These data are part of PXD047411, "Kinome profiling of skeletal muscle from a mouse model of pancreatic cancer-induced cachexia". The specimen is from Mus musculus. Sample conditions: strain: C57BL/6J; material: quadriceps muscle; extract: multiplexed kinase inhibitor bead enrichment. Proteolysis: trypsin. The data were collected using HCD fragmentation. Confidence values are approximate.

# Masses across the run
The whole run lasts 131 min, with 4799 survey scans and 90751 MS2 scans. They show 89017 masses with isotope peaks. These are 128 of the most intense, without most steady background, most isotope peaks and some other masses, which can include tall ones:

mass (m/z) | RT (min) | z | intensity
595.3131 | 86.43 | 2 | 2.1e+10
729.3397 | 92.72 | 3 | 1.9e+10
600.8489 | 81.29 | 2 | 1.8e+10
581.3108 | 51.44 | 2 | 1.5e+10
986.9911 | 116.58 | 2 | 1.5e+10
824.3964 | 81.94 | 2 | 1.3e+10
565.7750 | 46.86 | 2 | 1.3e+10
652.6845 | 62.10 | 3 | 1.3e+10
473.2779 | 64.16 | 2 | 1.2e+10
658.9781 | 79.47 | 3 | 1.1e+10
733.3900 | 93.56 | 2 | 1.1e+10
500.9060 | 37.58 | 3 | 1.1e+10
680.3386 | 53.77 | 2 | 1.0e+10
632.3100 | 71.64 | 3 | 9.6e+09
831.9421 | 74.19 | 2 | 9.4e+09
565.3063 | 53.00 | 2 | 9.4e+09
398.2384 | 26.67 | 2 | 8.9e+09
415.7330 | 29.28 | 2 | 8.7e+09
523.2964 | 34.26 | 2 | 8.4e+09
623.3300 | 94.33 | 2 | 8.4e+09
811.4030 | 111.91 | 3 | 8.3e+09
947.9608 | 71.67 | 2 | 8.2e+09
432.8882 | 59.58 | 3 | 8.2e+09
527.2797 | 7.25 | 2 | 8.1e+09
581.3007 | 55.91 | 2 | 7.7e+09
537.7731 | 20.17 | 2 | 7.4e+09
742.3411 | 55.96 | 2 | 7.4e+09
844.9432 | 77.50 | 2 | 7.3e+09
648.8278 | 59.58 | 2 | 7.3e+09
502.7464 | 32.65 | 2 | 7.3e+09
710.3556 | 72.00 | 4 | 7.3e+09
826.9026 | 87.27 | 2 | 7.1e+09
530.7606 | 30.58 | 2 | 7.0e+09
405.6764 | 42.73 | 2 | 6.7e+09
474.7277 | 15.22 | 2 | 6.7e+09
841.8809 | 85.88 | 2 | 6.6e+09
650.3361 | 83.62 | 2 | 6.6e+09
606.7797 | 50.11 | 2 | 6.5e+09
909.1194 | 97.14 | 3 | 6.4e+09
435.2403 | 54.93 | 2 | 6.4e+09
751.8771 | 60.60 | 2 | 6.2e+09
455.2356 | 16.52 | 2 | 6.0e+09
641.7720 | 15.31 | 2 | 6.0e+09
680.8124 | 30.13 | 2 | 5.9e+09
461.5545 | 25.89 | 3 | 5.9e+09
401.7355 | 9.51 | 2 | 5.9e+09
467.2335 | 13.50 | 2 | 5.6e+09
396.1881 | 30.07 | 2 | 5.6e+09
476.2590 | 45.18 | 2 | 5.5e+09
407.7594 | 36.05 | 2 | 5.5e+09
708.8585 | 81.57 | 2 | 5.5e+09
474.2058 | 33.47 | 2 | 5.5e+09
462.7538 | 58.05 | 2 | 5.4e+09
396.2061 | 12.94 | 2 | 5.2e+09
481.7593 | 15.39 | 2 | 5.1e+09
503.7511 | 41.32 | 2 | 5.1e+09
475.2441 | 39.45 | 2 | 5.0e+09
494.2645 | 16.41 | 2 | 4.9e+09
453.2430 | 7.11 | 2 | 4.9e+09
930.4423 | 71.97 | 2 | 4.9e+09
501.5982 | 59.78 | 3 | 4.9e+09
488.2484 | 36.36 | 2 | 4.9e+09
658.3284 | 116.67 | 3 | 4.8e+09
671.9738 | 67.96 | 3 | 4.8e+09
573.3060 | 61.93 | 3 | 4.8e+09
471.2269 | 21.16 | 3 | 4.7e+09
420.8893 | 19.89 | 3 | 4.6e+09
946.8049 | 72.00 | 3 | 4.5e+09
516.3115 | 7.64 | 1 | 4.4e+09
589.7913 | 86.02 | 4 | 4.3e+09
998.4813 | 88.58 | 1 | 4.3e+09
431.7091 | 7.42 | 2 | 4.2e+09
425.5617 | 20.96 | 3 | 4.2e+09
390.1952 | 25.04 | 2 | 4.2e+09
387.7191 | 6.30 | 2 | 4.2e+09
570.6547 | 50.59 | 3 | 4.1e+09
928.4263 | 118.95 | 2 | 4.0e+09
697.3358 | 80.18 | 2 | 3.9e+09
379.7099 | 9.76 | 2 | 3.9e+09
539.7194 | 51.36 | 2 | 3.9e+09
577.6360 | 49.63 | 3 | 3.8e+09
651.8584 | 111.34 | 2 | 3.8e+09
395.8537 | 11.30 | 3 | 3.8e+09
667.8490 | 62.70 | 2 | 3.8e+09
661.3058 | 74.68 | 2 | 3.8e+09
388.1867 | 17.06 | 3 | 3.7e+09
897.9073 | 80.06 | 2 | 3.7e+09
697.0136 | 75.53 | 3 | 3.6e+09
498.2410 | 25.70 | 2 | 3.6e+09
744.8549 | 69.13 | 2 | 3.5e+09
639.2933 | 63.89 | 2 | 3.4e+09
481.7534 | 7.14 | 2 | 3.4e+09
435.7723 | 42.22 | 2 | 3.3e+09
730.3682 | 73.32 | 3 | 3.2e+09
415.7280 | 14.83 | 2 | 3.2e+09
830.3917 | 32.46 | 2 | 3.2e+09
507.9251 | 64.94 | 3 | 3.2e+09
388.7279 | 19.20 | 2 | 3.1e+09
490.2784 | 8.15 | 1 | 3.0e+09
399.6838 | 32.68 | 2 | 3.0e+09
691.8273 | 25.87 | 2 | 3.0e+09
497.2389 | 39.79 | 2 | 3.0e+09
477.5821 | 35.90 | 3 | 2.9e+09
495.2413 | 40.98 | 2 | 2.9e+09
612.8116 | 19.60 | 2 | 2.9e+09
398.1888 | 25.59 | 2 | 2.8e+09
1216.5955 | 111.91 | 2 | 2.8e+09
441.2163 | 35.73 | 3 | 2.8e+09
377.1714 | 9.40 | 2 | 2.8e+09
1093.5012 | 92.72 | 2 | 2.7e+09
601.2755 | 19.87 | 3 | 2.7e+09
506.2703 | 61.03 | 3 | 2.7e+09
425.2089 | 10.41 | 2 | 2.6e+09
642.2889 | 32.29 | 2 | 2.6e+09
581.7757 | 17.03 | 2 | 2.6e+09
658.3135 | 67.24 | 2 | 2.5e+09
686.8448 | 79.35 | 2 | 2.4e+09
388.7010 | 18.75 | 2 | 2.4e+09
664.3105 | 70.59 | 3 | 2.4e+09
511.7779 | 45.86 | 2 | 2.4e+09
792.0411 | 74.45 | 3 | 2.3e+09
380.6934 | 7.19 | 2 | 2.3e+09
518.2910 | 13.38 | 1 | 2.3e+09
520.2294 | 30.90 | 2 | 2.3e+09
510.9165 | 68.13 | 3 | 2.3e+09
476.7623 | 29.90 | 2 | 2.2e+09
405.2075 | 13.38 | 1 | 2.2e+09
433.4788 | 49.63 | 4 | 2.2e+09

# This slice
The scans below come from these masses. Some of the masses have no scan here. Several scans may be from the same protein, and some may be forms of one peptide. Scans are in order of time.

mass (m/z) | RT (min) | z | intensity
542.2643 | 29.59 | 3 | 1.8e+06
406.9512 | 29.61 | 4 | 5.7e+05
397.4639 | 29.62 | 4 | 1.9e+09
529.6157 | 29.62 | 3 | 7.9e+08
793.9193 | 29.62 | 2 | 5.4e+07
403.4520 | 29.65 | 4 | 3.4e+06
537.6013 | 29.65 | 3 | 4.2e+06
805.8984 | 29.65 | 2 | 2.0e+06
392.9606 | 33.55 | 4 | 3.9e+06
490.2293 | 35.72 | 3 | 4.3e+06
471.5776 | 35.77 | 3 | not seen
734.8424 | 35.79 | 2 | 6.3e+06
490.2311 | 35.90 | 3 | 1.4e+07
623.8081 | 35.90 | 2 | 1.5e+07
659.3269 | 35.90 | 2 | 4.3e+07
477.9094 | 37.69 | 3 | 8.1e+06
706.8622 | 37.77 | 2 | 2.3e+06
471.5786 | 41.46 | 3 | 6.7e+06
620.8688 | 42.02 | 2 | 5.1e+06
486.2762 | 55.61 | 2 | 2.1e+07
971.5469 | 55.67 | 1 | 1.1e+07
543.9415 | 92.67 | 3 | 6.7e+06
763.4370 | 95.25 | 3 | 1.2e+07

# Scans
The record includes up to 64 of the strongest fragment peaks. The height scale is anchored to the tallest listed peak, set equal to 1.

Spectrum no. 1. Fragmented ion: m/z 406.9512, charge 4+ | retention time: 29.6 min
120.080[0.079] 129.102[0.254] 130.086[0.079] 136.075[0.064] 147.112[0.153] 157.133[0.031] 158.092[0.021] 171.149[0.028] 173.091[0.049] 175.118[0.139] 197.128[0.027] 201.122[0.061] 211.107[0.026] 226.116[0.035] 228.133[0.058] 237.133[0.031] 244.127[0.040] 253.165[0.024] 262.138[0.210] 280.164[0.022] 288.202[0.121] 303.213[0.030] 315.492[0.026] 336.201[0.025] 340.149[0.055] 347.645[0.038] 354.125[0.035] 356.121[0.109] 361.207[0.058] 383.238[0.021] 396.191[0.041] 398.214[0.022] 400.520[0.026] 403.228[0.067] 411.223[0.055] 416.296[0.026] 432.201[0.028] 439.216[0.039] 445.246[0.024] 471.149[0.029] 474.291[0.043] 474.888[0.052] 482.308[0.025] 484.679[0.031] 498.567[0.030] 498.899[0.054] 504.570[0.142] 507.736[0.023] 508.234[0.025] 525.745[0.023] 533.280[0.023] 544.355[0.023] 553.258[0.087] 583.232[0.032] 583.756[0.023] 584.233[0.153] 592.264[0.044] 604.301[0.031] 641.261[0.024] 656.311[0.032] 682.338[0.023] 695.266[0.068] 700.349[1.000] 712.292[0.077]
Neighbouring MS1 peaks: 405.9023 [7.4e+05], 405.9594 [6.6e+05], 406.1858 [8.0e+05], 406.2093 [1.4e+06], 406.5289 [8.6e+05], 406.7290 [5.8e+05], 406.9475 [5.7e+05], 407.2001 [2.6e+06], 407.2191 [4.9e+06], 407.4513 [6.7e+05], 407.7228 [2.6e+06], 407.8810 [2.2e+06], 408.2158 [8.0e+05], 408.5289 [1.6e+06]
Peptide call: IAEKDEEIDQLKR + a calcium ion in place of two protons (+37.947 Da) (site open)
Confidence: tentative
Source protein: Myosin-4 (Myh4, Q5SX39) (or a close relative), if the peptide is right
Fragment assignments:
m/z 175.118: y1+
m/z 303.213: y2+
m/z 416.296: y3+
m/z 544.355: y4+
m/z 592.264: y9++
m/z 656.311: y10++
m/z 504.570: y12+++
m/z 158.092: y1-NH3+
m/z 525.745: y8-H2O++
m/z 583.756: y9-NH3++
m/z 157.133: a2+

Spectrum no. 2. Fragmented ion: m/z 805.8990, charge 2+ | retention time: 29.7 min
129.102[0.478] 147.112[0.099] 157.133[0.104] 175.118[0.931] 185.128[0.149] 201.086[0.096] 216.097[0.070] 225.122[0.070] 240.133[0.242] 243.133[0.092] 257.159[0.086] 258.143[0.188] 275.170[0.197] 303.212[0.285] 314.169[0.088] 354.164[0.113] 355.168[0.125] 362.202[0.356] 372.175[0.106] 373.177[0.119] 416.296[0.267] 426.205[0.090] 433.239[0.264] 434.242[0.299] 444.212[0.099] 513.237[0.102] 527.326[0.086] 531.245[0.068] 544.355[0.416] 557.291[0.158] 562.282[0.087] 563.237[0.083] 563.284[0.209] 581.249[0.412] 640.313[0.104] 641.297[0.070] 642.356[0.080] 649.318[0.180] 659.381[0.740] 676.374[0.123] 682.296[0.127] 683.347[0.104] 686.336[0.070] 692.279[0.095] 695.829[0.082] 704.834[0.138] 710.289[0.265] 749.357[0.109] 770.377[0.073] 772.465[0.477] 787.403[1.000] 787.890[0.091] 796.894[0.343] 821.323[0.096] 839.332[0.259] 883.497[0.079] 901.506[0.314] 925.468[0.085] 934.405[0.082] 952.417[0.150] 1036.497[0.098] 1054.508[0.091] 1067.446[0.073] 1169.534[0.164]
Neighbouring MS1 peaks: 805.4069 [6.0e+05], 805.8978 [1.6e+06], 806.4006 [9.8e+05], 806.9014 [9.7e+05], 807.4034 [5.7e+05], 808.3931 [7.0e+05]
Peptide call: IAEKDEEIDQLKR with an aluminium ion in place of three protons (+23.958 Da); the site is not settled
Confidence: good
Source protein: Myosin-4 (Myh4, Q5SX39) (or a close relative)
Fragment assignments:
m/z 175.118: y1+
m/z 303.212: y2+
m/z 416.296: y3+
m/z 544.355: y4+
m/z 659.381: y5+
m/z 772.465: y6+
m/z 901.506: y7+
m/z 1169.534: y9+
m/z 649.318: y10++
m/z 749.357: y12++
m/z 185.128: b2+
m/z 314.169: b3+
m/z 581.249: b5+
m/z 710.289: b6+
m/z 839.332: b7+
m/z 952.417: b8+
m/z 1067.446: b9+
m/z 527.326: y4-NH3+
m/z 642.356: y5-NH3+
m/z 883.497: y7-H2O+
m/z 640.313: y10-H2O++
m/z 704.834: y11-H2O++
m/z 563.237: b5-H2O+
m/z 692.279: b6-H2O+
m/z 821.323: b7-H2O+
m/z 934.405: b8-H2O+
m/z 157.133: a2+
m/z 682.296: a6+
m/z 796.894: prec-H2O++
m/z 201.086: int(AE)
m/z 225.122: int(EI-H2O)
m/z 240.133: int(EK-H2O)
m/z 243.133: int(EI)
m/z 258.143: int(EK)
m/z 354.164: int(EEI-H2O)
m/z 372.175: int(EEI)

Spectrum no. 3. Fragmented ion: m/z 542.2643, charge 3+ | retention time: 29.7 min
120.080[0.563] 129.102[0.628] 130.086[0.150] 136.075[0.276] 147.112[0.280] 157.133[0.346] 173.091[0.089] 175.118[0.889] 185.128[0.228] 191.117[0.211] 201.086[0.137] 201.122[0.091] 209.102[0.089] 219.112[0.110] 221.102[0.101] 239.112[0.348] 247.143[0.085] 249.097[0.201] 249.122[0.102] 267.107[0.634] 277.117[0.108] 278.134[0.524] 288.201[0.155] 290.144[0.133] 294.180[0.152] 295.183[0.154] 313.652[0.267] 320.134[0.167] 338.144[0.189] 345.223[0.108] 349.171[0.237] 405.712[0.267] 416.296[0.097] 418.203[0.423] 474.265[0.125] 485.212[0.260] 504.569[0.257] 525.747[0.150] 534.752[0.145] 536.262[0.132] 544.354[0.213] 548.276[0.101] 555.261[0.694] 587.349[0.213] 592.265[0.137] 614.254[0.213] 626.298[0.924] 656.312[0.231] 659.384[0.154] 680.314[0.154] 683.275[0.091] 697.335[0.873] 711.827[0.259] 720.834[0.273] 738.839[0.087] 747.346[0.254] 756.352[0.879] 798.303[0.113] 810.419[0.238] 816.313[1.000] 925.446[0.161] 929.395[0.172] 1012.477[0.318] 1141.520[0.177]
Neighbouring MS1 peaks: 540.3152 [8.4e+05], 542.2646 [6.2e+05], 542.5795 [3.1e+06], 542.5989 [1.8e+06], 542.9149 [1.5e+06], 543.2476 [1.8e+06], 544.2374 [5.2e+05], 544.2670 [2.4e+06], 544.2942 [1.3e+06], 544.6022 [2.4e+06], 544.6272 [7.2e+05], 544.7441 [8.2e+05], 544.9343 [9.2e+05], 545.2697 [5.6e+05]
Against scan 2, this peptide measures about 13.99 Da heavier. Recurring here: scan 2's b2+, y1+, y3+ and y4+. Shifted by that mass, divided by the ion's charge: that scan's y10++ to 656.312, y12++ to 756.352.
Peptide call: IAEKDEEIDQLKR, carrying a calcium ion in place of two protons (+37.947 Da) at an undetermined site
Confidence: good
Source protein: Myosin-4 (Myh4, Q5SX39) (or a close relative)
Fragment assignments:
m/z 175.118: y1+
m/z 416.296: y3+
m/z 544.354: y4+
m/z 697.335: y5+
m/z 349.171: y5++
m/z 810.419: y6+
m/z 405.712: y6++
m/z 534.752: y8++
m/z 592.265: y9++
m/z 656.312: y10++
m/z 720.834: y11++
m/z 756.352: y12++
m/z 504.569: y12+++
m/z 185.128: b2+
m/z 525.747: y8-H2O++
m/z 711.827: y11-H2O++
m/z 747.346: y12-H2O++
m/z 157.133: a2+
m/z 536.262: prec-H2O+++

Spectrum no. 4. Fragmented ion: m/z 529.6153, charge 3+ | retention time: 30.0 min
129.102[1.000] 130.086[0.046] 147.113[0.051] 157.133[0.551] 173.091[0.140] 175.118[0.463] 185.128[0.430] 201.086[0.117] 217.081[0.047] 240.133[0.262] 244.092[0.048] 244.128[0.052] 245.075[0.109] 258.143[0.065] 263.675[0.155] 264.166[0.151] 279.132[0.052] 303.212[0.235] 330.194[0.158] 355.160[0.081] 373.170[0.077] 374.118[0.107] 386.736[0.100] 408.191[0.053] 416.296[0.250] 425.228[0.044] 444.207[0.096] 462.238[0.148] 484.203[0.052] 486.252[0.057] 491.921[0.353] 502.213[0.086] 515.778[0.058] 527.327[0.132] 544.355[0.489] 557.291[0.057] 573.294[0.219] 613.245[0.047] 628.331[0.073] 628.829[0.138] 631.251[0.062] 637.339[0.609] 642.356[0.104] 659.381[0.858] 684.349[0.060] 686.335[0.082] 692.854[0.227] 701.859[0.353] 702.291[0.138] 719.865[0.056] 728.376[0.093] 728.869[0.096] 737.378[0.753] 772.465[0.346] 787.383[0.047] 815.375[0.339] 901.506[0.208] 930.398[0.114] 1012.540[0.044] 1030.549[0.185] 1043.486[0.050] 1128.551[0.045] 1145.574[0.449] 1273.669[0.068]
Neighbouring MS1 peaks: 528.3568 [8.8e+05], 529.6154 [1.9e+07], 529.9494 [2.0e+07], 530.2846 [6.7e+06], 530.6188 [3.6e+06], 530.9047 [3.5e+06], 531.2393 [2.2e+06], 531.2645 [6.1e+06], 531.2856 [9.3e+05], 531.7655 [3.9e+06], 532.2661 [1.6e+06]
Compared with scan 2, the neutral mass is about 23.96 Da lighter. Recurring here: that scan's b2+, y1+, y2+, y3+, y4+, y5+, y6+ and y7+. Moved by the same mass: scan 2's b5+ to 557.291, b6+ to 686.335, b7+ to 815.375, b9+ to 1043.486, y9+ to 1145.574.
Peptide call: IAEKDEEIDQLKR
Confidence: firm
Source protein: Myosin-4 (Myh4, Q5SX39) (or a close relative)
Fragment assignments:
m/z 175.118: y1+
m/z 303.212: y2+
m/z 416.296: y3+
m/z 544.355: y4+
m/z 659.381: y5+
m/z 330.194: y5++
m/z 772.465: y6+
m/z 386.736: y6++
m/z 901.506: y7+
m/z 1030.549: y8+
m/z 515.778: y8++
m/z 1145.574: y9+
m/z 573.294: y9++
m/z 1273.669: y10+
m/z 637.339: y10++
m/z 425.228: y10+++
m/z 701.859: y11++
m/z 737.378: y12++
m/z 491.921: y12+++
m/z 185.128: b2+
m/z 557.291: b5+
m/z 686.335: b6+
m/z 815.375: b7+
m/z 408.191: b7++
m/z 1043.486: b9+
m/z 527.327: y4-NH3+
m/z 264.166: y4-NH3++
m/z 642.356: y5-NH3+
m/z 1012.540: y8-H2O+
m/z 1128.551: y9-NH3+
m/z 628.331: y10-H2O++
m/z 628.829: y10-NH3++
m/z 692.854: y11-H2O++
m/z 728.376: y12-H2O++
m/z 728.869: y12-NH3++
m/z 157.133: a2+
m/z 787.383: a7+
m/z 173.091: int(AE-CO)
m/z 201.086: int(AE)
m/z 217.081: int(DE-CO)
m/z 240.133: int(EK-H2O)
m/z 244.092: int(DQ)
m/z 244.128: int(KD)
m/z 245.075: int(DE)
m/z 258.143: int(EK)
m/z 355.160: int(EKD-H2O)
m/z 373.170: int(EKD)
m/z 374.118: int(DEE)
m/z 444.207: int(AEKD)
m/z 502.213: int(EKDE)

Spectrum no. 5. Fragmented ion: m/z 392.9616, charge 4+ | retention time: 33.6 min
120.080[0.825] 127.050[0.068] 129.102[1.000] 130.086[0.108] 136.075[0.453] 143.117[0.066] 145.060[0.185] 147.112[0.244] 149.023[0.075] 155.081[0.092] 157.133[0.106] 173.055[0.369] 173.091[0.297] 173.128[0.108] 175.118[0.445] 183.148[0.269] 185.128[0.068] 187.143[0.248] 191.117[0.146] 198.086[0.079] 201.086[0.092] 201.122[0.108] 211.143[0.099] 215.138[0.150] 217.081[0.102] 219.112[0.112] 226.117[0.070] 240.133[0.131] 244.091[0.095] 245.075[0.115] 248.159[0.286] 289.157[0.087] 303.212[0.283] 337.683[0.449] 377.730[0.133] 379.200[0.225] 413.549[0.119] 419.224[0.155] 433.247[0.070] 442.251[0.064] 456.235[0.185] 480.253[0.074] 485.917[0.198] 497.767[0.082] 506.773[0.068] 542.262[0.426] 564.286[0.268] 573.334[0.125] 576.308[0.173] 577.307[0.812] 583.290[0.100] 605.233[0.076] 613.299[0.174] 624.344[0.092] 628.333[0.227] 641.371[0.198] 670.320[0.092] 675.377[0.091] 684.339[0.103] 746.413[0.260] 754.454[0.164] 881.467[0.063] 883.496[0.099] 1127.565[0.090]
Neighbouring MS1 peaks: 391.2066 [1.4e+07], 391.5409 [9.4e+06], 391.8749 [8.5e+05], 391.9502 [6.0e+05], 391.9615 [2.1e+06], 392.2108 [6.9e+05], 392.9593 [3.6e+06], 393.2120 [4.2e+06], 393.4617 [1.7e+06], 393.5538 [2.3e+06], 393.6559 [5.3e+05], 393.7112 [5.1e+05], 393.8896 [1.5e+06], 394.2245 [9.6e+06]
Compared with scan 4, the neutral mass is about 18.01 Da lighter. Recurring here: scan 4's b2+, y1+ and y2+. Shifted by that mass, divided by the ion's charge: that scan's y5+ to 641.371, y6+ to 754.454, y6++ to 377.730, y7+ to 883.496, y8++ to 506.773.
Peptide call: IAEKDEEID[Dehydrated]QLKR
Confidence: good
Source protein: Myosin-4 (Myh4, Q5SX39) (or a close relative)
Fragment assignments:
m/z 175.118: y1+
m/z 303.212: y2+
m/z 641.371: y5+
m/z 754.454: y6+
m/z 377.730: y6++
m/z 883.496: y7+
m/z 442.251: y7++
m/z 506.773: y8++
m/z 1127.565: y9+
m/z 564.286: y9++
m/z 628.333: y10++
m/z 419.224: y10+++
m/z 485.917: y12+++
m/z 185.128: b2+
m/z 624.344: y5-NH3+
m/z 433.247: y7-H2O++
m/z 497.767: y8-H2O++
m/z 684.339: y11-NH3++
m/z 157.133: a2+

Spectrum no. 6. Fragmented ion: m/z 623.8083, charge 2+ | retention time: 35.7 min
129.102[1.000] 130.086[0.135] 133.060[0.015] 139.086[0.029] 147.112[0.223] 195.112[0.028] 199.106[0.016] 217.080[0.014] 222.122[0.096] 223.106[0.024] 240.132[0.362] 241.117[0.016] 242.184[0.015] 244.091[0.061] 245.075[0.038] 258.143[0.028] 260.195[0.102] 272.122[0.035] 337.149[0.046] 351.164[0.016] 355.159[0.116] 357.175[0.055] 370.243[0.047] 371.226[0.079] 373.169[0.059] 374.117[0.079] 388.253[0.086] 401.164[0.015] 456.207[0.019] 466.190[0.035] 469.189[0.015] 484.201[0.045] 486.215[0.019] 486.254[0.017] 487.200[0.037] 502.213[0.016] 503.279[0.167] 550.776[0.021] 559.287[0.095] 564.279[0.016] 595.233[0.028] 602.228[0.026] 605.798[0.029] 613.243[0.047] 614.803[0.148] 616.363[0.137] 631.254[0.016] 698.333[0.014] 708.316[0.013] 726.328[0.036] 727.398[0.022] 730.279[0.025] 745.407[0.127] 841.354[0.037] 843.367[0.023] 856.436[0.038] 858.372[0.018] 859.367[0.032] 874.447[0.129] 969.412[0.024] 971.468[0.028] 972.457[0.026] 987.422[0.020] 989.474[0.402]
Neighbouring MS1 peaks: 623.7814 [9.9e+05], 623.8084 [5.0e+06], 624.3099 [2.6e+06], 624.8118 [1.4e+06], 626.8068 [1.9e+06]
Peptide call: EKDEEIDQLK
Confidence: firm
Source protein: Myosin-4 (Myh4, Q5SX39) (or a close relative)
Fragment assignments:
m/z 147.112: y1+
m/z 260.195: y2+
m/z 388.253: y3+
m/z 503.279: y4+
m/z 616.363: y5+
m/z 745.407: y6+
m/z 874.447: y7+
m/z 989.474: y8+
m/z 559.287: y9++
m/z 258.143: b2+
m/z 373.169: b3+
m/z 502.213: b4+
m/z 631.254: b5+
m/z 859.367: b7+
m/z 987.422: b8+
m/z 129.102: y1-H2O+
m/z 130.086: y1-NH3+
m/z 242.184: y2-H2O+
m/z 370.243: y3-H2O+
m/z 371.226: y3-NH3+
m/z 486.254: y4-NH3+
m/z 727.398: y6-H2O+
m/z 856.436: y7-H2O+
m/z 971.468: y8-H2O+
m/z 550.776: y9-NH3++
m/z 240.132: b2-H2O+
m/z 241.117: b2-NH3+
m/z 355.159: b3-H2O+
m/z 484.201: b4-H2O+
m/z 613.243: b5-H2O+
m/z 726.328: b6-H2O+
m/z 841.354: b7-H2O+
m/z 969.412: b8-H2O+
m/z 614.803: prec-H2O++
m/z 217.080: int(DE-CO)
m/z 244.091: int(DQ)
m/z 245.075: int(DE)
m/z 357.175: int(IDQ)
m/z 374.117: int(DEE)
m/z 486.215: int(EIDQ)
m/z 487.200: int(DEEI)

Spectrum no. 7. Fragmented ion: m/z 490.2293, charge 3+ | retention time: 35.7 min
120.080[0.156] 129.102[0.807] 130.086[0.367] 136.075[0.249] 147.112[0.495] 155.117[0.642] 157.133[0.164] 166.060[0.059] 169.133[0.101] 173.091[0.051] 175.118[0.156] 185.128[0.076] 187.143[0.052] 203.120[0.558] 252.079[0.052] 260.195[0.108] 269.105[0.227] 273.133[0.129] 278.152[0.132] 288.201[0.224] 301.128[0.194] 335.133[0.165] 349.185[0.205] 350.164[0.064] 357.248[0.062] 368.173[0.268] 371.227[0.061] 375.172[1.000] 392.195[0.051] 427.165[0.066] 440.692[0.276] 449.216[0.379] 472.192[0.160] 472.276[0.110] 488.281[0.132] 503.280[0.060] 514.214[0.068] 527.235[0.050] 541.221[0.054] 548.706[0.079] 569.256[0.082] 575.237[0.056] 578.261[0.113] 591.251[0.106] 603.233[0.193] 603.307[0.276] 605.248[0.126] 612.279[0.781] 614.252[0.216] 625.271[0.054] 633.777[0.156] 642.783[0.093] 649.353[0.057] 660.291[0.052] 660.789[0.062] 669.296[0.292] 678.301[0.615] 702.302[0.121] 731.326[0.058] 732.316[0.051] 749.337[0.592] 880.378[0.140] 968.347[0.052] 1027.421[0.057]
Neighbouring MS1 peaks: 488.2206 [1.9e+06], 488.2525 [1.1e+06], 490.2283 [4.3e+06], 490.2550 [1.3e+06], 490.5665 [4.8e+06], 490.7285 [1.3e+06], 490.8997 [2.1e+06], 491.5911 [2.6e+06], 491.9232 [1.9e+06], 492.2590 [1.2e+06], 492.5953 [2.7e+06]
Compared with scan 3, this peptide measures about 156.11 Da lighter. Shared peaks include scan 3's b2+. Shifted by that mass, divided by the ion's charge: that scan's y3+ to 260.195 (y2+ here), y9++ to 514.214 (y8++ here), y10++ to 578.261 (y9++ here), y11++ to 642.783 (y10++ here), y12++ to 678.301 (y11++ here).
Peptide call: IAEKDEEIDQLK + a calcium ion in place of two protons (+37.947 Da) (site open)
Confidence: good
Source protein: Myosin-4 (Myh4, Q5SX39) (or a close relative)
Fragment assignments:
m/z 147.112: y1+
m/z 260.195: y2+
m/z 503.280: y4+
m/z 1027.421: y8+
m/z 514.214: y8++
m/z 578.261: y9++
m/z 642.783: y10++
m/z 678.301: y11++
m/z 185.128: b2+
m/z 427.165: b7++
m/z 541.221: b9++
m/z 605.248: b10++
m/z 129.102: y1-H2O+
m/z 130.086: y1-NH3+
m/z 371.227: y3-NH3+
m/z 569.256: y9-H2O++
m/z 633.777: y10-H2O++
m/z 669.296: y11-H2O++
m/z 157.133: a2+

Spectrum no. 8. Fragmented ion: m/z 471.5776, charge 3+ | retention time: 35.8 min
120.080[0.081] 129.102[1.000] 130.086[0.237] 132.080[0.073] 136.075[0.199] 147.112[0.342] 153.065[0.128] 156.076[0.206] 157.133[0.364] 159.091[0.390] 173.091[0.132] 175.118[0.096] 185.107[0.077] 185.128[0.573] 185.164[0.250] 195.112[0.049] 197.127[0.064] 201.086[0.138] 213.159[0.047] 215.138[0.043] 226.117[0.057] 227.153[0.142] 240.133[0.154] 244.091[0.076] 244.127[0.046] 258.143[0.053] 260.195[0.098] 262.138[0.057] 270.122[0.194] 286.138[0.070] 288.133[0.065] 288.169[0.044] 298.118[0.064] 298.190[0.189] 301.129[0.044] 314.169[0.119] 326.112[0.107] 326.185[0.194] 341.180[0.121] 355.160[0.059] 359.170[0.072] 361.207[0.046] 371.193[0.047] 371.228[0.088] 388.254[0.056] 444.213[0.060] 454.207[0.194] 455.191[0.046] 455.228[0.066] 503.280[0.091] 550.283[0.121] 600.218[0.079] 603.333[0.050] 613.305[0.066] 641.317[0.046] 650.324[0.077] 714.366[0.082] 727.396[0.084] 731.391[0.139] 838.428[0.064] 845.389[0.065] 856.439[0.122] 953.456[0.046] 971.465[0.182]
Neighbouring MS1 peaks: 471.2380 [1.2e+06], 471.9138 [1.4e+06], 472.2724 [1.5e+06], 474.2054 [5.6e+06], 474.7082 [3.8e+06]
Peptide call: IAEKDEE[Dehydrated]IDQLK
Confidence: tentative
Next best: IAEKDE[Dehydrated]EIDQLK (speculative); IAEKD[Dehydrated]EEIDQLK (speculative); IAEKDEEID[Dehydrated]QLK (speculative)
Source protein: Myosin-4 (Myh4, Q5SX39) (or a close relative)
Fragment assignments (first sequence):
m/z 147.112: y1+
m/z 260.195: y2+
m/z 388.254: y3+
m/z 503.280: y4+
m/z 727.396: y6+
m/z 856.439: y7+
m/z 971.465: y8+
m/z 550.283: y9++
m/z 650.324: y11++
m/z 185.128: b2+
m/z 314.169: b3+
m/z 129.102: y1-H2O+
m/z 130.086: y1-NH3+
m/z 371.228: y3-NH3+
m/z 838.428: y7-H2O+
m/z 953.456: y8-H2O+
m/z 641.317: y11-H2O++
m/z 157.133: a2+

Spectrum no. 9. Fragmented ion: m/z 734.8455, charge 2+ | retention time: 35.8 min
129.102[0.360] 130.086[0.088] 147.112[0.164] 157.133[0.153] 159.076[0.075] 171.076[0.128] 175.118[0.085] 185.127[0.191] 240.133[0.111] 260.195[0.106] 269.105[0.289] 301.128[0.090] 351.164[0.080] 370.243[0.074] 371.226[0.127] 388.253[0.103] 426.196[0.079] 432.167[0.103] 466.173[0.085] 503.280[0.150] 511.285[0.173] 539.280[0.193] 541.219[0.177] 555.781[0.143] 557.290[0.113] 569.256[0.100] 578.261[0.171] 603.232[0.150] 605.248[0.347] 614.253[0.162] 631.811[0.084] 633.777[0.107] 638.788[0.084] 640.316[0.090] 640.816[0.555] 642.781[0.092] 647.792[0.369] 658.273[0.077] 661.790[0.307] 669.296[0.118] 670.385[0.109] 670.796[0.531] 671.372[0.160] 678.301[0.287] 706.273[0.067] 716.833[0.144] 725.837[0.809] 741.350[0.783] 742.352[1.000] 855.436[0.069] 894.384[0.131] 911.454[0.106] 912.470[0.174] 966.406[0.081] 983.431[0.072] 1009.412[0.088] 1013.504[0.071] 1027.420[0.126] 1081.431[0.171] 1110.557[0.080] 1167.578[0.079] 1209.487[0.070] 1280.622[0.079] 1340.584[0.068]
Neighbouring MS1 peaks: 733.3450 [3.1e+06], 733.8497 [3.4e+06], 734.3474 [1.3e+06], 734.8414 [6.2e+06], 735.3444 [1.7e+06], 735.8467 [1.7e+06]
The same neutral mass as scan 7, in a different charge state and at about the same time. A modification may sit on another residue here, which would move the fragments between the two sites. The peaks in common include scan 7's b10++, y1+, y2+, y4+, y8+, y9++, y10++ and y11++.
Peptide call: IAEKDEEIDQLK with a potassium ion in place of a proton (+37.956 Da) (unlocalised)
Confidence: good
Source protein: Myosin-4 (Myh4, Q5SX39) (or a close relative)
Fragment assignments:
m/z 147.112: y1+
m/z 260.195: y2+
m/z 388.253: y3+
m/z 503.280: y4+
m/z 1027.420: y8+
m/z 578.261: y9++
m/z 642.781: y10++
m/z 678.301: y11++
m/z 185.127: b2+
m/z 557.290: b5+
m/z 966.406: b8+
m/z 1081.431: b9+
m/z 541.219: b9++
m/z 1209.487: b10+
m/z 605.248: b10++
m/z 661.790: b11++
m/z 129.102: y1-H2O+
m/z 130.086: y1-NH3+
m/z 370.243: y3-H2O+
m/z 371.226: y3-NH3+
m/z 894.384: y7-H2O+
m/z 1009.412: y8-H2O+
m/z 569.256: y9-H2O++
m/z 633.777: y10-H2O++
m/z 539.280: b5-H2O+
m/z 669.296: b6-NH3+
m/z 157.133: a2+
m/z 725.837: prec-H2O++

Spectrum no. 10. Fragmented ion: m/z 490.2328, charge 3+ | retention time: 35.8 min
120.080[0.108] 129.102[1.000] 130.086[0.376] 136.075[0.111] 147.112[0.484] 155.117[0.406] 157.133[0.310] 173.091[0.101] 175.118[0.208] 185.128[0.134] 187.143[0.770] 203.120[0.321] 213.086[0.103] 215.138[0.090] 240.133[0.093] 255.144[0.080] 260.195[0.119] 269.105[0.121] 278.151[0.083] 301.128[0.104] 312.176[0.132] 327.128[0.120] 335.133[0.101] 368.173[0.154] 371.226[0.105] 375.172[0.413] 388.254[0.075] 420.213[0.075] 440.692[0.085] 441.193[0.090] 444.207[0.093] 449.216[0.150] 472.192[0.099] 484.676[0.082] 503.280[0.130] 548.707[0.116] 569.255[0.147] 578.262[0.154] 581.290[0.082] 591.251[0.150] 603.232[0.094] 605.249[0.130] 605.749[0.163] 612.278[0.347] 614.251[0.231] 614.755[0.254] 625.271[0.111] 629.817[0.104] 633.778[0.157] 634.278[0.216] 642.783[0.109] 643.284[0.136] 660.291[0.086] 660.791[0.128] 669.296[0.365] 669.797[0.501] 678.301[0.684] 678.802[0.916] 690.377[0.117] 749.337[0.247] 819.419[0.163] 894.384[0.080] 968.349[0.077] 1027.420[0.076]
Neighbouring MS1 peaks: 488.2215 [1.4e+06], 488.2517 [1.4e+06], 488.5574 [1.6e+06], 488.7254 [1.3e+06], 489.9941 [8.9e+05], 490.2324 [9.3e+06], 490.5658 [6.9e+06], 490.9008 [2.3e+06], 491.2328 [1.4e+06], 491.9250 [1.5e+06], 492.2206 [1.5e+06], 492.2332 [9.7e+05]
Same neutral mass as scan 9, at another charge and at about the same time. A modification may sit on another residue here, which would move the fragments between the two sites. Shared peaks include scan 9's y1+, y2+, y3+, y4+, y8+, y9++, y10++ and y11++.
Peptide call: IAEKDEEIDQLK + a potassium ion in place of a proton (+37.956 Da) (site open)
Confidence: good
Source protein: Myosin-4 (Myh4, Q5SX39) (or a close relative)
Fragment assignments:
m/z 147.112: y1+
m/z 260.195: y2+
m/z 388.254: y3+
m/z 503.280: y4+
m/z 1027.420: y8+
m/z 578.262: y9++
m/z 642.783: y10++
m/z 678.301: y11++
m/z 185.128: b2+
m/z 605.249: b10++
m/z 129.102: y1-H2O+
m/z 130.086: y1-NH3+
m/z 371.226: y3-NH3+
m/z 894.384: y7-H2O+
m/z 569.255: y9-H2O++
m/z 633.778: y10-H2O++
m/z 634.278: y10-NH3++
m/z 669.296: y11-H2O++
m/z 669.797: y11-NH3++
m/z 157.133: a2+
m/z 444.207: int(AEKD)
m/z 605.749: b10++ isotope
m/z 643.284: y10++ isotope
m/z 678.802: y11++ isotope

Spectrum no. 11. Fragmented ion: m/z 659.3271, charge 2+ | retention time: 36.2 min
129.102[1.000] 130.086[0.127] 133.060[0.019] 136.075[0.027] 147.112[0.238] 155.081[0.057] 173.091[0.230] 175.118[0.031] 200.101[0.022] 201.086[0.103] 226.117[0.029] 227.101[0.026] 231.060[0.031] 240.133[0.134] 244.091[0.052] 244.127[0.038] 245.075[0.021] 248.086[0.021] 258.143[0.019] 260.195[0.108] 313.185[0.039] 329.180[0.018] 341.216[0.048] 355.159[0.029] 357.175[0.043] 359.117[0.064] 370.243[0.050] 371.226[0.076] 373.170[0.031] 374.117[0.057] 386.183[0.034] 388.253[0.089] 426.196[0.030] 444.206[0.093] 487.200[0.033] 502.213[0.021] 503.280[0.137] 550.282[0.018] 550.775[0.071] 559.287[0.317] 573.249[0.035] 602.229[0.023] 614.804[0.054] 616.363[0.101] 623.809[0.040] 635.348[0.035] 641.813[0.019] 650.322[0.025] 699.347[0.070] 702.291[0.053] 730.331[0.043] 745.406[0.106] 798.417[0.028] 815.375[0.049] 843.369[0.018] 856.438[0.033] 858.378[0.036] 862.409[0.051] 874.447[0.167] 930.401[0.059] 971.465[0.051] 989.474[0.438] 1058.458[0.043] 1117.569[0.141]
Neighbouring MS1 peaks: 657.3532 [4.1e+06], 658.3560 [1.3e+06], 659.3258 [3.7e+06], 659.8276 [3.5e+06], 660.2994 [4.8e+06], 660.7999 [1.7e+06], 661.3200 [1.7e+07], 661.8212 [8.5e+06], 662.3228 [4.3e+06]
Against scan 6, this peptide measures about 71.04 Da heavier. The two peak together, so the shorter may have broken off the longer in the ion source. Recurring here: scan 6's y2+, y3+, y4+, y5+, y6+, y7+, y8+ and y9++. Moved by the same mass: that scan's b2+ to 329.180 (b3+ here), b3+ to 444.206 (b4+ here), b4+ to 573.249 (b5+ here), b5+ to 702.291 (b6+ here), b7+ to 930.401 (b8+ here).
Peptide call: AEKDEEIDQLK
Confidence: firm
Source protein: Myosin-4 (Myh4, Q5SX39) (or a close relative)
Fragment assignments:
m/z 147.112: y1+
m/z 260.195: y2+
m/z 388.253: y3+
m/z 503.280: y4+
m/z 616.363: y5+
m/z 745.406: y6+
m/z 874.447: y7+
m/z 989.474: y8+
m/z 1117.569: y9+
m/z 559.287: y9++
m/z 623.809: y10++
m/z 201.086: b2+
m/z 329.180: b3+
m/z 444.206: b4+
m/z 573.249: b5+
m/z 702.291: b6+
m/z 815.375: b7+
m/z 930.401: b8+
m/z 1058.458: b9+
m/z 129.102: y1-H2O+
m/z 130.086: y1-NH3+
m/z 370.243: y3-H2O+
m/z 371.226: y3-NH3+
m/z 856.438: y7-H2O+
m/z 971.465: y8-H2O+
m/z 550.282: y9-H2O++
m/z 550.775: y9-NH3++
m/z 614.804: y10-H2O++
m/z 426.196: b4-H2O+
m/z 173.091: a2+
m/z 650.322: prec-H2O++
m/z 240.133: int(EK-H2O)
m/z 244.091: int(DQ)
m/z 244.127: int(KD)
m/z 245.075: int(DE)
m/z 258.143: int(EK)
m/z 355.159: int(EKD-H2O)
m/z 357.175: int(IDQ)
m/z 373.170: int(EKD)
m/z 374.117: int(DEE)
m/z 487.200: int(DEEI)
m/z 502.213: int(EKDE)

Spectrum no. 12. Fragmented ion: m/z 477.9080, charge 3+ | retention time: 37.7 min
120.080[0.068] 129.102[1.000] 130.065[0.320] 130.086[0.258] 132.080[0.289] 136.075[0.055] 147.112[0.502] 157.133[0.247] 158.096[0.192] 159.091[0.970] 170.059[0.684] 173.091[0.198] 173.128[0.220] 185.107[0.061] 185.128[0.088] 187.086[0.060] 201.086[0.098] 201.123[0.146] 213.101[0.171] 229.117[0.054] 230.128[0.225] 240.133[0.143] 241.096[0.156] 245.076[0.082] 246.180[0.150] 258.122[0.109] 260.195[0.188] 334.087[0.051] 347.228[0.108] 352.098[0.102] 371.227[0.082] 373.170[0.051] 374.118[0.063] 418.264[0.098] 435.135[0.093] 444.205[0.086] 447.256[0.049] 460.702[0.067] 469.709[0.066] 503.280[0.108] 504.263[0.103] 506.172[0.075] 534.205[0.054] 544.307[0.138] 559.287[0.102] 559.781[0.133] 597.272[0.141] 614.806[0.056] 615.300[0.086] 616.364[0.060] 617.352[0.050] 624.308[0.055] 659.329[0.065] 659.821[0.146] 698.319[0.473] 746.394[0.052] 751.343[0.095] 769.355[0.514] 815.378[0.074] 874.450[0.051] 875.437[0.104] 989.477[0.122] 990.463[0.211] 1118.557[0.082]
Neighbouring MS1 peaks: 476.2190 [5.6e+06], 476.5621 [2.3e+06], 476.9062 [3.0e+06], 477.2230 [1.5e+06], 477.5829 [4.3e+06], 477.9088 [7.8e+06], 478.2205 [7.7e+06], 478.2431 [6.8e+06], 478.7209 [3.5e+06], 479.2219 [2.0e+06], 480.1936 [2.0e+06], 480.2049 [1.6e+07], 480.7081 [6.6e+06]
Relative to scan 7, the neutral mass is about 36.96 Da lighter. The peaks in common include scan 7's b2+, y1+ and y2+. Shifted by that mass, divided by the ion's charge: that scan's y8+ to 990.463, y9++ to 559.781, y10++ to 624.308, y11++ to 659.821.
Peptide call: IAEKDEEIDQ[Deamidated]LK
Confidence: good
Source protein: Myosin-4 (Myh4, Q5SX39) (or a close relative)
Fragment assignments:
m/z 147.112: y1+
m/z 260.195: y2+
m/z 504.263: y4+
m/z 617.352: y5+
m/z 746.394: y6+
m/z 875.437: y7+
m/z 990.463: y8+
m/z 1118.557: y9+
m/z 559.781: y9++
m/z 624.308: y10++
m/z 659.821: y11++
m/z 185.128: b2+
m/z 815.378: b7+
m/z 129.102: y1-H2O+
m/z 130.086: y1-NH3+
m/z 371.227: y3-H2O+
m/z 615.300: y10-H2O++
m/z 157.133: a2+
m/z 373.170: int(EKD)
m/z 374.118: int(DEE)
m/z 444.205: int(AEKD)

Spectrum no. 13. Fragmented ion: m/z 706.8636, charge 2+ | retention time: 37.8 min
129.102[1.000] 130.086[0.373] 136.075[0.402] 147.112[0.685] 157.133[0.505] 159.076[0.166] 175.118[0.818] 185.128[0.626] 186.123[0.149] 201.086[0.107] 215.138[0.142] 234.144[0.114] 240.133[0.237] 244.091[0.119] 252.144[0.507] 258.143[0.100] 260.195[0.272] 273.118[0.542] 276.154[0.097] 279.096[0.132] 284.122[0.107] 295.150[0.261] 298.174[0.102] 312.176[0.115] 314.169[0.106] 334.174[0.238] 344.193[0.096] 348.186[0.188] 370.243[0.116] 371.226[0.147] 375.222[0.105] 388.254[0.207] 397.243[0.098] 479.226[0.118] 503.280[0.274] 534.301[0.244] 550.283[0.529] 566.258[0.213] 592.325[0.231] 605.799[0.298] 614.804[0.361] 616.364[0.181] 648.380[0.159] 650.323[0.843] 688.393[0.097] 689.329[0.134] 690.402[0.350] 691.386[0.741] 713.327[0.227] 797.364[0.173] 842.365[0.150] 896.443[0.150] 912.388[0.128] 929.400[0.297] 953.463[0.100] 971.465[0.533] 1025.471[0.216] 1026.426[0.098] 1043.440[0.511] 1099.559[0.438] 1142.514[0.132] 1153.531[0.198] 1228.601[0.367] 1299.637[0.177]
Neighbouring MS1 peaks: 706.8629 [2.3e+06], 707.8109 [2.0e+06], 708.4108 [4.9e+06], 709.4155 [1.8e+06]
Relative to scan 5, this peptide measures about 156.10 Da lighter. Shared peaks include that scan's b2+. Shifted by that mass, divided by the ion's charge: scan 5's y2+ to 147.112 (y1+ here), y9+ to 971.465 (y8+ here), y10++ to 550.283 (y9++ here).
Peptide call: IAEKD[Dehydrated]EEIDQLK
Confidence: tentative
Next best: IAEKDE[Dehydrated]EIDQLK (speculative); IAEKDEE[Dehydrated]IDQLK (speculative)
Source protein: Myosin-4 (Myh4, Q5SX39) (or a close relative)
Fragment assignments (first sequence):
m/z 147.112: y1+
m/z 260.195: y2+
m/z 388.254: y3+
m/z 503.280: y4+
m/z 616.364: y5+
m/z 971.465: y8+
m/z 1099.559: y9+
m/z 550.283: y9++
m/z 1228.601: y10+
m/z 614.804: y10++
m/z 1299.637: y11+
m/z 650.323: y11++
m/z 185.128: b2+
m/z 314.169: b3+
m/z 797.364: b7+
m/z 1025.471: b9+
m/z 1153.531: b10+
m/z 129.102: y1-H2O+
m/z 130.086: y1-NH3+
m/z 370.243: y3-H2O+
m/z 371.226: y3-NH3+
m/z 953.463: y8-H2O+
m/z 605.799: y10-H2O++
m/z 157.133: a2+
m/z 201.086: int(AE)
m/z 240.133: int(EK-H2O)
m/z 244.091: int(DQ)
m/z 258.143: int(EK)

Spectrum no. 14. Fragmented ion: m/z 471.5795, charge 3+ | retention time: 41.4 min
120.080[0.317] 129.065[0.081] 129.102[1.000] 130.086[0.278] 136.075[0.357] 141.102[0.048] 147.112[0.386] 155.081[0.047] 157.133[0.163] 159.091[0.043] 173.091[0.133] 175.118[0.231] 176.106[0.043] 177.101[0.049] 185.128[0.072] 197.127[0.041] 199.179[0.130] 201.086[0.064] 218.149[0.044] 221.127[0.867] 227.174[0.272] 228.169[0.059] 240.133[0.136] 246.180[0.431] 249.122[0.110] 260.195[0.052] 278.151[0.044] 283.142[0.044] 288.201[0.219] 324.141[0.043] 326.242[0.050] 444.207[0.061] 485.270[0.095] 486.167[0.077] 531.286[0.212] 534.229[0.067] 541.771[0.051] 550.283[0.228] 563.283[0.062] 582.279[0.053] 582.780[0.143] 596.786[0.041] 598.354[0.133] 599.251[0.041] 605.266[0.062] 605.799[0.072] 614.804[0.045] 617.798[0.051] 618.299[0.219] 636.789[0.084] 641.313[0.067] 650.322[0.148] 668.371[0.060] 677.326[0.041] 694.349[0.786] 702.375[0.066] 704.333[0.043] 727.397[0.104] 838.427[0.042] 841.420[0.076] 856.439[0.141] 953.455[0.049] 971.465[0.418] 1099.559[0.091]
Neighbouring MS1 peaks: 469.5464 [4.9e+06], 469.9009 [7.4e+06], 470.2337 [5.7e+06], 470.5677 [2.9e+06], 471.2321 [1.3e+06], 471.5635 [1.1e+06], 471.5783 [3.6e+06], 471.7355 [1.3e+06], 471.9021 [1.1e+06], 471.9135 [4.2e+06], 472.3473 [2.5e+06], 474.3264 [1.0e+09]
Compared with scan 5, this peptide measures about 156.10 Da lighter. Shared peaks include that scan's b2+. Shifted by that mass: that scan's y2+ to 147.112 (y1+ here), y5+ to 485.270 (y4+ here), y6+ to 598.354 (y5+ here), y7+ to 727.397 (y6+ here), y9+ to 971.465 (y8+ here).
Peptide call: IAEKDEEID[Dehydrated]QLK
Confidence: good
Source protein: Myosin-4 (Myh4, Q5SX39) (or a close relative)
Fragment assignments:
m/z 147.112: y1+
m/z 260.195: y2+
m/z 485.270: y4+
m/z 598.354: y5+
m/z 727.397: y6+
m/z 856.439: y7+
m/z 971.465: y8+
m/z 1099.559: y9+
m/z 550.283: y9++
m/z 614.804: y10++
m/z 650.322: y11++
m/z 185.128: b2+
m/z 129.102: y1-H2O+
m/z 130.086: y1-NH3+
m/z 838.427: y7-H2O+
m/z 953.455: y8-H2O+
m/z 541.771: y9-NH3++
m/z 605.799: y10-H2O++
m/z 641.313: y11-H2O++
m/z 157.133: a2+
m/z 444.207: int(AEKD)

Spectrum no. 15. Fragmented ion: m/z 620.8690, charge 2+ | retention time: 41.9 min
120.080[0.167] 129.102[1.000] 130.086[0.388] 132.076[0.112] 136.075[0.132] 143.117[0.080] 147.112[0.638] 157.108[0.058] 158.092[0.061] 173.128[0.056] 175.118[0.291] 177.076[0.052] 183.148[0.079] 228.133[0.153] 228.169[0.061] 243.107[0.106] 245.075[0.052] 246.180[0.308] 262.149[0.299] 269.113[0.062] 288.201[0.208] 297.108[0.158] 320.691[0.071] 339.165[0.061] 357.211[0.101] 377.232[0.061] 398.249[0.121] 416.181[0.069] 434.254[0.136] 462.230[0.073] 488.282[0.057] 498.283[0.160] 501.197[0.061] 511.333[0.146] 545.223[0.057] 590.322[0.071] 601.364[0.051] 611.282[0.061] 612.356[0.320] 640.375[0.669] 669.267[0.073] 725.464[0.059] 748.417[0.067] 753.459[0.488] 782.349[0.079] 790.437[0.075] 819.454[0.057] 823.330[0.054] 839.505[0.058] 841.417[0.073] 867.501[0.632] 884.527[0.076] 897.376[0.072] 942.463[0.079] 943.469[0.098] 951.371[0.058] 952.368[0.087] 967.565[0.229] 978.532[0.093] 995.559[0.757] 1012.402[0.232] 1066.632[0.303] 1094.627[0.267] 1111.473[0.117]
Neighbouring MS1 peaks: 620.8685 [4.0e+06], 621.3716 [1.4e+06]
Peptide call: RIQLELNQVK
Confidence: firm
Source protein: Myosin-4 (Myh4, Q5SX39) (or a close relative)
Fragment assignments:
m/z 147.112: y1+
m/z 246.180: y2+
m/z 488.282: y4+
m/z 601.364: y5+
m/z 398.249: b3+
m/z 511.333: b4+
m/z 640.375: b5+
m/z 320.691: b5++
m/z 753.459: b6+
m/z 377.232: b6++
m/z 867.501: b7+
m/z 434.254: b7++
m/z 995.559: b8+
m/z 498.283: b8++
m/z 1094.627: b9+
m/z 129.102: y1-H2O+
m/z 130.086: y1-NH3+
m/z 228.169: y2-H2O+
m/z 357.211: y3-NH3+
m/z 978.532: b8-NH3+
m/z 725.464: a6+
m/z 839.505: a7+
m/z 967.565: a8+
m/z 1066.632: a9+
m/z 612.356: prec-NH3++
m/z 228.133: int(LN)
m/z 243.107: int(NQ)

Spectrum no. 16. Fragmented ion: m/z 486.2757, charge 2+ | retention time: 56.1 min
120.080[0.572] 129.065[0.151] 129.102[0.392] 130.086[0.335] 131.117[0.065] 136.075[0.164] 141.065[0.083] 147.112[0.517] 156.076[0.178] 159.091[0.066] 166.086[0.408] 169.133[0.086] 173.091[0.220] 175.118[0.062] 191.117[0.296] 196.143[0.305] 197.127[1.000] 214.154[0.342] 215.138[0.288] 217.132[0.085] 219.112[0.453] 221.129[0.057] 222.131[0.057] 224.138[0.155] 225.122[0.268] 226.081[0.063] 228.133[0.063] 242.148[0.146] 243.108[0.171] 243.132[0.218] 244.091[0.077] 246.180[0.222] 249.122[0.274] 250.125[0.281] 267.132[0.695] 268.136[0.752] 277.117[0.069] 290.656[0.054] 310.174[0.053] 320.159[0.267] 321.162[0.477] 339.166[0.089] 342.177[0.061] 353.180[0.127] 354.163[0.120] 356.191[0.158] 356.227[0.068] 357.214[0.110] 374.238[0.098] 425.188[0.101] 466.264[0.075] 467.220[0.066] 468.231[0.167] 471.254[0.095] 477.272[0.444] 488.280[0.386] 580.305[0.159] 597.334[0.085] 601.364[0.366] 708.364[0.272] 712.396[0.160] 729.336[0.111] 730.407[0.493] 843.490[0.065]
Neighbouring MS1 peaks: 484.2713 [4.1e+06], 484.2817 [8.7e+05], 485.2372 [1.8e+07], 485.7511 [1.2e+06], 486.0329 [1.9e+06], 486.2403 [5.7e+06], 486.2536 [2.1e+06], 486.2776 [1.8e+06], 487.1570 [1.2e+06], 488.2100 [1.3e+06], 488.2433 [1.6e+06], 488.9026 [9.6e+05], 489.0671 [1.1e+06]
Against scan 15, this peptide measures about 269.19 Da lighter. Recurring here: scan 15's y1+, y2+, y4+ and y5+. Moved by the same mass: scan 15's b4+ to 242.148 (b2+ here).
Peptide call: QLELNQVK
Confidence: firm
Source protein: Myosin-4 (Myh4, Q5SX39) (or a close relative)
Fragment assignments:
m/z 147.112: y1+
m/z 246.180: y2+
m/z 374.238: y3+
m/z 488.280: y4+
m/z 601.364: y5+
m/z 730.407: y6+
m/z 843.490: y7+
m/z 242.148: b2+
m/z 129.102: y1-H2O+
m/z 130.086: y1-NH3+
m/z 356.227: y3-H2O+
m/z 357.214: y3-NH3+
m/z 471.254: y4-NH3+
m/z 712.396: y6-H2O+
m/z 224.138: b2-H2O+
m/z 225.122: b2-NH3+
m/z 353.180: b3-H2O+
m/z 354.163: b3-NH3+
m/z 466.264: b4-H2O+
m/z 580.305: b5-H2O+
m/z 708.364: b6-H2O+
m/z 214.154: a2+
m/z 477.272: prec-H2O++
m/z 342.177: int(NQV)
m/z 356.191: int(LNQ)

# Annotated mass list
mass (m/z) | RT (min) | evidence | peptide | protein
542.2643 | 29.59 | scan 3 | IAEKDEEIDQLKR with a calcium ion in place of two protons (+37.947 Da); the site is not settled | Myh4 (or a close relative)
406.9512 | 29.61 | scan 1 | IAEKDEEIDQLKR with a calcium ion in place of two protons (+37.947 Da); the site is not settled (only a guess) | Myh4 (or a close relative), if the peptide is right
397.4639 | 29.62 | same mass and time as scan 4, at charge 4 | IAEKDEEIDQLKR | Myh4 (or a close relative)
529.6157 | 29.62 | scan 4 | IAEKDEEIDQLKR | Myh4 (or a close relative)
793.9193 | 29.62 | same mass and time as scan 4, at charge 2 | IAEKDEEIDQLKR | Myh4 (or a close relative)
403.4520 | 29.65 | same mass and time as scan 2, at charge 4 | IAEKDEEIDQLKR with an aluminium ion in place of three protons (+23.958 Da); the site is not settled | Myh4 (or a close relative)
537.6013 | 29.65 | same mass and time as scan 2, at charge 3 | IAEKDEEIDQLKR with an aluminium ion in place of three protons (+23.958 Da); the site is not settled | Myh4 (or a close relative)
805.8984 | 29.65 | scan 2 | IAEKDEEIDQLKR with an aluminium ion in place of three protons (+23.958 Da); the site is not settled | Myh4 (or a close relative)
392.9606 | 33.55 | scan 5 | IAEKDEEID[Dehydrated]QLKR | Myh4 (or a close relative)
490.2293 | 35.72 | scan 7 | IAEKDEEIDQLK with a calcium ion in place of two protons (+37.947 Da) (unlocalised) | Myh4 (or a close relative)
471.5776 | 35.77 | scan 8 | IAEKDEE[Dehydrated]IDQLK (site uncertain) | Myh4 (or a close relative)
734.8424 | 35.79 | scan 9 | IAEKDEEIDQLK with a potassium ion in place of a proton (+37.956 Da); the site is not settled | Myh4 (or a close relative)
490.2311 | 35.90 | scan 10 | IAEKDEEIDQLK and a potassium ion in place of a proton (+37.956 Da), position not fixed by the fragments | Myh4 (or a close relative)
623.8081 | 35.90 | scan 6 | EKDEEIDQLK | Myh4 (or a close relative)
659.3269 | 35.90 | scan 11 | AEKDEEIDQLK | Myh4 (or a close relative)
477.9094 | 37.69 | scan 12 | IAEKDEEIDQ[Deamidated]LK | Myh4 (or a close relative)
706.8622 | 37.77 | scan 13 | IAEKD[Dehydrated]EEIDQLK (site uncertain) | Myh4 (or a close relative)
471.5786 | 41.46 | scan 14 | IAEKDEEID[Dehydrated]QLK | Myh4 (or a close relative)
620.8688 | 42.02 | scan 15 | RIQLELNQVK | Myh4 (or a close relative)
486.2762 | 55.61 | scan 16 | QLELNQVK | Myh4 (or a close relative)
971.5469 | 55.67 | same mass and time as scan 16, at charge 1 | QLELNQVK | Myh4 (or a close relative)
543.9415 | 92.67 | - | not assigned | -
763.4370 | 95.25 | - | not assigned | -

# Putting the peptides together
- Scans 2, 3, 4, 5, 6, 7, 8, 9, 10, 11, 12, 13, 14, 15 and 16: 6 peptides of Myosin-4 (Myh4, Q5SX39). These scans cover residues 1564-1573 and 1580-1592 of its 1939 residues. Each could also come from a close relative. Scan 1 may belong here too.